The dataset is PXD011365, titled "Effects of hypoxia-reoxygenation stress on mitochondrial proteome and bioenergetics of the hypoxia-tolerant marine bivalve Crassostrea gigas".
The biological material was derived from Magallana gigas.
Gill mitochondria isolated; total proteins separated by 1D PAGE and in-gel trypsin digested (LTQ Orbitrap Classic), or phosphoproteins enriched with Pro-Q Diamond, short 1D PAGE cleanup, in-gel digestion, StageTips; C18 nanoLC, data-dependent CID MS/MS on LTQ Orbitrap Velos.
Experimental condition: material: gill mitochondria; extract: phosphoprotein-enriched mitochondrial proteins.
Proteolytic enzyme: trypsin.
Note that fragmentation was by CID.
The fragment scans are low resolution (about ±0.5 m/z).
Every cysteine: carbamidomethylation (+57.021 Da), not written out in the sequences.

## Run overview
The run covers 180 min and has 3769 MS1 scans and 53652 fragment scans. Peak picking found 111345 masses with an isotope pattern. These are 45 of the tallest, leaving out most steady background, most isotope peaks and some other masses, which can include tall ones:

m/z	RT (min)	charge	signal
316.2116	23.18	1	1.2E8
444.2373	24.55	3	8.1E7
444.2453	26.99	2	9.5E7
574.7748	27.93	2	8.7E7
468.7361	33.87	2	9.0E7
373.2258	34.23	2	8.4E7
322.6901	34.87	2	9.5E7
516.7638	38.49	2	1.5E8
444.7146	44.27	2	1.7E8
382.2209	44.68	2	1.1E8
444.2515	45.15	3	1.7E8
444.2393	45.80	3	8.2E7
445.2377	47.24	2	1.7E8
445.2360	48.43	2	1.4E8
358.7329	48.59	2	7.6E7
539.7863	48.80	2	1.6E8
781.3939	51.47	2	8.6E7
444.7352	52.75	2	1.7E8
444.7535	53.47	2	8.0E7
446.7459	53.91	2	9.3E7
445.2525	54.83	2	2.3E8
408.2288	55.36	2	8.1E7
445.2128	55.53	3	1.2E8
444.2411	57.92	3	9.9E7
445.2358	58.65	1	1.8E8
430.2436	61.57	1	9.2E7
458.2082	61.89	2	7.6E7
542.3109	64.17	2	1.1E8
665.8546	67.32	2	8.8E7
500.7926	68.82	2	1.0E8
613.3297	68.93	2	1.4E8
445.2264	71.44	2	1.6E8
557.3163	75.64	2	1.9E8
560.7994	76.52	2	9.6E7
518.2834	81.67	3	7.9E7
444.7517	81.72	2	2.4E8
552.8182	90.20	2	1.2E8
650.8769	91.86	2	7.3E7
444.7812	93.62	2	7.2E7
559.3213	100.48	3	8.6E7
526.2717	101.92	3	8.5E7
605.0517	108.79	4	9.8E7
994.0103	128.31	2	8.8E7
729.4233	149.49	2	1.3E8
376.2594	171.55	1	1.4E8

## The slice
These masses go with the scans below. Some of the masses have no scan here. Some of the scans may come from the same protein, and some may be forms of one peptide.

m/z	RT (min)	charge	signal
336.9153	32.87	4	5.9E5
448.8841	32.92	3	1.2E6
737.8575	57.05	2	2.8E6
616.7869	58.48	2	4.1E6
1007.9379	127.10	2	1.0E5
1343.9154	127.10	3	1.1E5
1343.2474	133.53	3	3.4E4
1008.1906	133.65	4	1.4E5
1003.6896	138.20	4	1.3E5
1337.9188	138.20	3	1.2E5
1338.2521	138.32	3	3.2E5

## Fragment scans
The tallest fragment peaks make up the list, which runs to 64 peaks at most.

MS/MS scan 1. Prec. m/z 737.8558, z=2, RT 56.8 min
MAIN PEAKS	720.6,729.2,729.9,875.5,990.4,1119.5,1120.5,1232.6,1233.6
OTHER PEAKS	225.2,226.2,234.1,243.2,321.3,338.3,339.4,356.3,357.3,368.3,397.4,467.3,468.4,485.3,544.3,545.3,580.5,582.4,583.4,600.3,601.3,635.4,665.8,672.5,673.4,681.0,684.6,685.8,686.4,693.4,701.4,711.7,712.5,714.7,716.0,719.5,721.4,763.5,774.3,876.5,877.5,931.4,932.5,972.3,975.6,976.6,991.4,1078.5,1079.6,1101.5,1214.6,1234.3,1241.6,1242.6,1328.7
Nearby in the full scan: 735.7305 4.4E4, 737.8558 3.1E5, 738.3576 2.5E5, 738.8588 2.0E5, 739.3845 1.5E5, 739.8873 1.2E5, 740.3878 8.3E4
Peptide matches:
  NKIEDTTEFYSK (prob. 0.99)
Protein: Voltage-dependent calcium channel gamma-5 subunit (CGI_10008416, K1QX73, Magallana gigas)
Peak labels: b2-H2O (225.2) | b2-NH3 (226.2) | y2 (234.1) | b2 (243.2) | b3-H2O (338.3) | b3-NH3 (339.4) | b3 (356.3) | b3 M+1 (357.3) | y3 (397.4) | b4-H2O (467.3) | b4 (485.3) | y4 (544.3) | y4 M+1 (545.3) | b5-H2O (582.4) | b5-NH3 (583.4) | b5 (600.3) | b5 M+1 (601.3) | y11²⁺ (681.0) | b6 (701.4) | p-H2O²⁺ (729.2) | y6 (774.3) | y7 (875.5) | y7 M+1 (876.5) | b8 (931.4) | b8 M+1 (932.5) | y8 (990.4) | y8 M+1 (991.4) | b9 (1078.5) | b9 M+1 (1079.6) | y9-H2O (1101.5) | y9 (1119.5) | y9 M+1 (1120.5) | y10-H2O (1214.6) | y10 (1232.6) | y10 M+1 (1233.6) | b10 (1241.6) | b10 M+1 (1242.6) | b11 (1328.7)

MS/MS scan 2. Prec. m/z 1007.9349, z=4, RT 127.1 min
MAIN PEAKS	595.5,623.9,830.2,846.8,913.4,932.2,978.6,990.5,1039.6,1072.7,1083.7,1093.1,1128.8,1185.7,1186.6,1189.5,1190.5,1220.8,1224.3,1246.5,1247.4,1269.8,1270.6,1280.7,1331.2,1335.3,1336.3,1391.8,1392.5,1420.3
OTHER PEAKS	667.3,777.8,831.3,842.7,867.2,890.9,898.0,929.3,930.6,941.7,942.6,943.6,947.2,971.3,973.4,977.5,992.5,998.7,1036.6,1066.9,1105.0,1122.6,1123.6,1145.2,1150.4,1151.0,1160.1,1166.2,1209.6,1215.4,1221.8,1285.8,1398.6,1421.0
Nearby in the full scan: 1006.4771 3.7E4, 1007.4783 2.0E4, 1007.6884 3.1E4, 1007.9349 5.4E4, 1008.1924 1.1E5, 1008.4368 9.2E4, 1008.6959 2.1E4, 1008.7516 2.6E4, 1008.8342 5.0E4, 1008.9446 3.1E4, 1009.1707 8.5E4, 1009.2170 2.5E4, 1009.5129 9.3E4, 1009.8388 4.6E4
Peptide matches:
  EYMETQMGPDYYYGR(+0.98)PYPQPAMIGPYVYDM(+15.99)ETR (prob. 0.85)
  something unlisted (prob. 0.15)
Protein: Voltage-dependent calcium channel gamma-5 subunit (CGI_10008416, K1QX73, Magallana gigas)
Peak labels: y9²⁺ (595.5) | y10²⁺ (623.9) | y5 (667.3) | y6 (830.2) | y6 M+1 (831.3) | b7 (913.4) | y7 (929.3) | b15²⁺ (943.6) | y26³⁺ (1039.6) | y18²⁺ (1072.7) | y19²⁺ (1151.0) | y9 (1189.5) | y9 M+1 (1190.5) | y10 (1246.5) | y10 M+1 (1247.4) | b23²⁺ (1392.5) | b24²⁺ (1421.0)

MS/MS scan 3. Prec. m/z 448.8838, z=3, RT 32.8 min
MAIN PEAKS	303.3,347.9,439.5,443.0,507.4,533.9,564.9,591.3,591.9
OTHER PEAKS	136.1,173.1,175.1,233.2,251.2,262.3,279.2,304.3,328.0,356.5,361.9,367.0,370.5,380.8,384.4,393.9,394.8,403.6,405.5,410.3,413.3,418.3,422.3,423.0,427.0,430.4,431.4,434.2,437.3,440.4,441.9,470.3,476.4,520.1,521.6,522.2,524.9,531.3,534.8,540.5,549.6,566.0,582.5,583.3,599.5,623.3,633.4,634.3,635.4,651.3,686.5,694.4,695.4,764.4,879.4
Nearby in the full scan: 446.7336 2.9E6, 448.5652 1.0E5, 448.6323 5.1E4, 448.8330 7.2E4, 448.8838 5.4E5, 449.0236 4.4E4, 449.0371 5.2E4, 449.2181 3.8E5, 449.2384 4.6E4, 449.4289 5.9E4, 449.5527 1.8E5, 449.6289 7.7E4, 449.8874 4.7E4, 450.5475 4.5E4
Peptide matches:
  YDDKEYLDKR (prob. 0.99)
Protein: Voltage-dependent calcium channel gamma-5 subunit (CGI_10008416, K1QX73, Magallana gigas)
Peak labels: Y immonium (136.1) | y1 (175.1) | a2 (251.2) | b2 (279.2) | y2 (303.3) | y5²⁺ (347.9) | y8³⁺ (356.5) | y3 (418.3) | p-H2O³⁺ (443.0) | y7²⁺ (476.4) | b4 (522.2) | y8-H2O²⁺ (524.9) | y8²⁺ (533.9) | y9-H2O²⁺ (582.5) | y9²⁺ (591.3) | b5-NH3 (634.3) | b5 (651.3) | y5 (694.4)

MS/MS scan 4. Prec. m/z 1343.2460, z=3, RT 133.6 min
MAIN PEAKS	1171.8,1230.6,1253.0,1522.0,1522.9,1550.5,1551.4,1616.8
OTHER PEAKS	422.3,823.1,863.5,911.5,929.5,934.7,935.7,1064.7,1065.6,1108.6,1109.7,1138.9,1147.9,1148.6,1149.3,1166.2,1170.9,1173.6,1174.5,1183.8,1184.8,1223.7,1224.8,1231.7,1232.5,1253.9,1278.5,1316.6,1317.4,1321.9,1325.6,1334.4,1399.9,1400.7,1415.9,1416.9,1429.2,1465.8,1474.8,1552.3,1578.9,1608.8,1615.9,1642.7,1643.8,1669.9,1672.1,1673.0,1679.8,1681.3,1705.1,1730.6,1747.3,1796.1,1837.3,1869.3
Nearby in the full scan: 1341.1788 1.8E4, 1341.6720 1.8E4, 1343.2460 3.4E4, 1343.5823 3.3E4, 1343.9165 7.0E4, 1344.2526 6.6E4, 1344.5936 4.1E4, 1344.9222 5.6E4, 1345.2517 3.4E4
Peptide matches:
  EYM(+15.99)ETQMGPDYYYGRPYPQPAMIGPYVYDMETR (prob. 0.90)
Protein: Voltage-dependent calcium channel gamma-5 subunit (CGI_10008416, K1QX73, Magallana gigas)
Peak labels: b3-H2O (422.3) | b7 (929.5) | y16²⁺ (934.7) | y18²⁺ (1064.7) | y20²⁺ (1170.9) | y9 (1173.6) | y9 M+1 (1174.5) | y10 (1230.6) | y10 M+1 (1231.7) | y21²⁺ (1253.0) | y22²⁺ or b22-H2O²⁺ (1334.4) | b23²⁺ (1399.9) | y23²⁺ (1415.9) | y12 (1474.8) | y25²⁺ (1522.0) | y26²⁺ (1550.5) | y27²⁺ (1615.9) | y14 (1642.7) | y14 M+1 (1643.8) | y28²⁺ (1679.8) | y29²⁺ (1730.6)

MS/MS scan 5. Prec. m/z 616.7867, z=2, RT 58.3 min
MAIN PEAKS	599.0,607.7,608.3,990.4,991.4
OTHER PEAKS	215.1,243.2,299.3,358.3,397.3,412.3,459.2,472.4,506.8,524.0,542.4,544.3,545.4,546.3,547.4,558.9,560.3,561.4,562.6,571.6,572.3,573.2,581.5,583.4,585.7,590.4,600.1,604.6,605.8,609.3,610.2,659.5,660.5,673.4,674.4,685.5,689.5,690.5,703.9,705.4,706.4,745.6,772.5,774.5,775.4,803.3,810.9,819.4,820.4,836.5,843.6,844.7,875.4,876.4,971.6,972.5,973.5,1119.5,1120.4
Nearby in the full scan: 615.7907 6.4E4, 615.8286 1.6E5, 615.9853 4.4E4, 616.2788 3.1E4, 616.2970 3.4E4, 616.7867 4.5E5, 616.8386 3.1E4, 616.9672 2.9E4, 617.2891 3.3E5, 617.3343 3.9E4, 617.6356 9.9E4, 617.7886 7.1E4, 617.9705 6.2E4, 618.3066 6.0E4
Against scan 1, the neutral mass is about 242.14 Da lighter. Recurring here: that scan's y3, y4, y6, y7, y8 and y9. Moved by the same mass: scan 1's b4 to 243.2 (b2 here), b5 to 358.3 (b3 here), b6 to 459.2 (b4 here), b8 to 689.5 (b6 here), b9 to 836.5 (b7 here).
Peptide matches:
  IEDTTEFYSK (prob. 0.99)
Protein: Voltage-dependent calcium channel gamma-5 subunit (CGI_10008416, K1QX73, Magallana gigas)
Peak labels: a2 (215.1) | b2 (243.2) | b3 (358.3) | y3 (397.3) | b4 (459.2) | b5-H2O (542.4) | y4 (544.3) | y4 M+1 (545.4) | b5 (560.3) | p-H2O²⁺ (607.7) | y5 (673.4) | y5 M+1 (674.4) | b6 (689.5) | y6 (774.5) | y6 M+1 (775.4) | b7 (836.5) | y7 (875.4) | y7 M+1 (876.4) | y8-H2O (972.5) | y8 (990.4) | y8 M+1 (991.4) | y9 (1119.5) | y9 M+1 (1120.4)

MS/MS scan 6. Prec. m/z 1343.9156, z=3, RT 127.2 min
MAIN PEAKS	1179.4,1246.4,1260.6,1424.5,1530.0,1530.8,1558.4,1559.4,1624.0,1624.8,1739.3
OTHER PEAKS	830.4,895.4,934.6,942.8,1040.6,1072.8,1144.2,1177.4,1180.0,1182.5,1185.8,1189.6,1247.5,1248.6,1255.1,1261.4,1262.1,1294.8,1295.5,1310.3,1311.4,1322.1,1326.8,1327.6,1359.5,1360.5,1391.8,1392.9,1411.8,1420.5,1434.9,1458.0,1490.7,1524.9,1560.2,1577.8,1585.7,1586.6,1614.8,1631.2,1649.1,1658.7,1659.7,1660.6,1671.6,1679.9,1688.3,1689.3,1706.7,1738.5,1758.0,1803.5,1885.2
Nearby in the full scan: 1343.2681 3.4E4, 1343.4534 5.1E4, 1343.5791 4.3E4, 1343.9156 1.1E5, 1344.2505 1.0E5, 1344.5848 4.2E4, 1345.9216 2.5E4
Peptide matches:
  EYMETQMGPDYYYGRPYPQ(+0.98)PAMIGPYVYDM(+15.99)ETR with an M+1 precursor (prob. 0.65)
  EYMETQMGPDYYYGRPYPQPAMIGPYVYDM(+15.99)ETR with an M+2 precursor (prob. 0.25)
Protein: Voltage-dependent calcium channel gamma-5 subunit (CGI_10008416, K1QX73, Magallana gigas)
Peak labels (best match): y6 (830.4) | y16²⁺ or b15²⁺ (942.8) | b17²⁺ or y18²⁺ (1072.8) | y20²⁺ (1179.4) | b10 (1182.5) | b19²⁺ (1185.8) | y9 (1189.6) | y10 (1246.4) | y10 M+1 (1247.5) | b22-H2O²⁺ (1326.8) | y11 (1359.5) | y11 M+1 (1360.5) | b24-H2O²⁺ (1411.8) | b24²⁺ (1420.5) | y23²⁺ (1424.5) | y12 (1490.7) | y25²⁺ (1530.0) | y26²⁺ (1558.4) | y27²⁺ (1624.0) | y14 (1658.7) | y14 M+1 (1659.7) | b13 (1671.6) | y28²⁺ (1688.3) | y30²⁺ (1803.5)

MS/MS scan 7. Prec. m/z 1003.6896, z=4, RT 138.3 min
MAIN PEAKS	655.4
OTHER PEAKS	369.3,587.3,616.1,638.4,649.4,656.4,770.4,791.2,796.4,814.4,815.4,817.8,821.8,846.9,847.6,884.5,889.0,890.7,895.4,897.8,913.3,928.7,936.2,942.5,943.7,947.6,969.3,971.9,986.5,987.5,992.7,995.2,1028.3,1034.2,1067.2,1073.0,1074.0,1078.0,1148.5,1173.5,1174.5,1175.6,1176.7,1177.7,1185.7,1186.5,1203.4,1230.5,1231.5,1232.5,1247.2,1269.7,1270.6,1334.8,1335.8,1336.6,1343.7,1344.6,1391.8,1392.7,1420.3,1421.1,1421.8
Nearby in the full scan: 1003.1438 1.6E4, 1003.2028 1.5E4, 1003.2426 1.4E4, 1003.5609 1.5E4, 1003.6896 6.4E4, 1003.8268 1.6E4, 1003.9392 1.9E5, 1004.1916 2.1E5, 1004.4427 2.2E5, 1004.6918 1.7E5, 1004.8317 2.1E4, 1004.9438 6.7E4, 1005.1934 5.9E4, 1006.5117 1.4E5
Peptide matches:
  EYMETQMGPDYYYGRPYPQPAMIGPYVYDMETR (prob. 0.90)
Protein: Voltage-dependent calcium channel gamma-5 subunit (CGI_10008416, K1QX73, Magallana gigas)
Peak labels: y6-H2O (796.4) | y6 (814.4) | y6 M+1 (815.4) | b17²⁺ (1073.0) | y9 (1173.5) | y9 M+1 (1174.5) | b19²⁺ (1185.7) | y10 (1230.5) | b21²⁺ (1269.7) | y11 (1343.7) | y11 M+1 (1344.6) | b24²⁺ (1420.3)

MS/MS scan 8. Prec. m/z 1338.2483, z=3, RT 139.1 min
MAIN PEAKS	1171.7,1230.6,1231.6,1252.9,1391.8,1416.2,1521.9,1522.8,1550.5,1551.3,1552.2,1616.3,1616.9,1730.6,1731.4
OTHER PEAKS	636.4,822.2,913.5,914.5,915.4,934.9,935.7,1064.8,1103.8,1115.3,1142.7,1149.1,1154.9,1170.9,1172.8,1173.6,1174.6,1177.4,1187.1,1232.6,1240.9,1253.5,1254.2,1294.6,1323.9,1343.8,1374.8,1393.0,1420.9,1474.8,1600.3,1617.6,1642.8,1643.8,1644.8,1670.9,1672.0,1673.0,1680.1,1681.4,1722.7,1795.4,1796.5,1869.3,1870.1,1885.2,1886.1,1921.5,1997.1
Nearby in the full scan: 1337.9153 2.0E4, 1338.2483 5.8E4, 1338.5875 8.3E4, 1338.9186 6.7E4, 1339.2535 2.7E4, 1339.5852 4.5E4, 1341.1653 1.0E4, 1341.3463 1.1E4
Against scan 7, this peptide measures about 0.99 Da heavier. Shared peaks include that scan's y9, y10 and y11.
Peptide matches:
  EYMETQMGPDYYYGRPYPQ(+0.98)PAMIGPYVYDMETR (prob. 0.85)
  something unlisted (prob. 0.15)
Protein: Voltage-dependent calcium channel gamma-5 subunit (CGI_10008416, K1QX73, Magallana gigas)
Peak labels: b5-H2O (636.4) | y14²⁺ (822.2) | y7 or b7 (913.5) | y16²⁺ (934.9) | y18²⁺ or b17-NH3²⁺ (1064.8) | y20²⁺ (1171.7) | y9 (1173.6) | y10 (1230.6) | y10 M+1 (1231.6) | y31³⁺ (1240.9) | y21²⁺ (1252.9) | y11 (1343.8) | b23²⁺ (1391.8) | y23²⁺ (1416.2) | b24²⁺ (1420.9) | y12 (1474.8) | y25²⁺ (1521.9) | b26²⁺ or y26²⁺ (1550.5) | b27²⁺ (1600.3) | y27²⁺ (1616.3) | y14 (1642.8) | b28-H2O²⁺ (1673.0) | y28²⁺ (1680.1) | y30²⁺ (1795.4) | b31²⁺ (1869.3)

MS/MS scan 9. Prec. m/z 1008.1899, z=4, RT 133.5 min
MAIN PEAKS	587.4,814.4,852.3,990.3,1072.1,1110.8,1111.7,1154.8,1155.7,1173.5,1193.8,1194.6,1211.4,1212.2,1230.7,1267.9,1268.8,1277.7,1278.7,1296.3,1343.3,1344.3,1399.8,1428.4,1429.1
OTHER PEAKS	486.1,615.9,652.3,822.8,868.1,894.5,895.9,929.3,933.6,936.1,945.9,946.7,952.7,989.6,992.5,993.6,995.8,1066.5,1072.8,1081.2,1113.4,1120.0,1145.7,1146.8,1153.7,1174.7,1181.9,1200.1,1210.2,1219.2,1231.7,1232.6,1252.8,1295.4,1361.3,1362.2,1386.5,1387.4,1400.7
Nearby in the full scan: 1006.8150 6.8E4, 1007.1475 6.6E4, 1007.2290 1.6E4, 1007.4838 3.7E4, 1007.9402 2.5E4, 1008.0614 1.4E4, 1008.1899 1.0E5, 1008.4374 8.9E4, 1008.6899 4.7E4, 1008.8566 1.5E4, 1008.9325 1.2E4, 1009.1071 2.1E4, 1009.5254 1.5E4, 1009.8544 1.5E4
Peptide matches:
  EYM(+15.99)ETQMGPDYYYGRPYPQPAMIGPYVYDMETR with an M+2 precursor (prob. 0.60)
  EYMETQM(+15.99)GPDYYYGRPYPQPAMIGPYVYDMETR with an M+2 precursor (prob. 0.30)
Protein: Voltage-dependent calcium channel gamma-5 subunit (CGI_10008416, K1QX73, Magallana gigas)
Peak labels (best match): y9²⁺ (587.4) | y10²⁺ (615.9) | b5-H2O (652.3) | y6 (814.4) | b7 (929.3) | b9-NH3 (1066.5) | b17²⁺ (1081.2) | y9 (1173.5) | y9 M+1 (1174.7) | b19²⁺ (1193.8) | y10 (1230.7) | y10 M+1 (1231.7) | y21²⁺ (1252.8) | b21²⁺ (1277.7) | b22²⁺ (1343.3) | b23²⁺ (1399.8) | b24²⁺ (1428.4)

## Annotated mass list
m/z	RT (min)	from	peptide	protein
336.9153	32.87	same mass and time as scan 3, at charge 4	YDDKEYLDKR	Voltage-dependent calcium channel gamma-5 subunit (K1QX73)
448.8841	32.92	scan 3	YDDKEYLDKR	Voltage-dependent calcium channel gamma-5 subunit (K1QX73)
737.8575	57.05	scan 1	NKIEDTTEFYSK	Voltage-dependent calcium channel gamma-5 subunit (K1QX73)
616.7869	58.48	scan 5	IEDTTEFYSK	Voltage-dependent calcium channel gamma-5 subunit (K1QX73)
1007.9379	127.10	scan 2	EYMETQMGPDYYYGR(+0.98)PYPQPAMIGPYVYDM(+15.99)ETR	Voltage-dependent calcium channel gamma-5 subunit (K1QX73)
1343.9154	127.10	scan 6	EYMETQMGPDYYYGRPYPQ(+0.98)PAMIGPYVYDM(+15.99)ETR with an M+1 precursor (uncertain)	Voltage-dependent calcium channel gamma-5 subunit (K1QX73)
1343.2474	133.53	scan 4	EYM(+15.99)ETQMGPDYYYGRPYPQPAMIGPYVYDMETR	Voltage-dependent calcium channel gamma-5 subunit (K1QX73)
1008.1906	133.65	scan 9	EYM(+15.99)ETQMGPDYYYGRPYPQPAMIGPYVYDMETR with an M+2 precursor (site uncertain)	Voltage-dependent calcium channel gamma-5 subunit (K1QX73)
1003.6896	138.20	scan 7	EYMETQMGPDYYYGRPYPQPAMIGPYVYDMETR	Voltage-dependent calcium channel gamma-5 subunit (K1QX73)
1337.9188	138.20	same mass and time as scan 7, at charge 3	EYMETQMGPDYYYGRPYPQPAMIGPYVYDMETR	Voltage-dependent calcium channel gamma-5 subunit (K1QX73)
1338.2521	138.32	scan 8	EYMETQMGPDYYYGRPYPQ(+0.98)PAMIGPYVYDMETR	Voltage-dependent calcium channel gamma-5 subunit (K1QX73)

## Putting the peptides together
- Scans 1, 2, 3, 4, 5, 6, 7, 8 and 9: 4 peptides of Voltage-dependent calcium channel gamma-5 subunit (CGI_10008416, K1QX73, Magallana gigas). These scans cover residues 174-185, 231-240 and 242-274 of its 290 residues.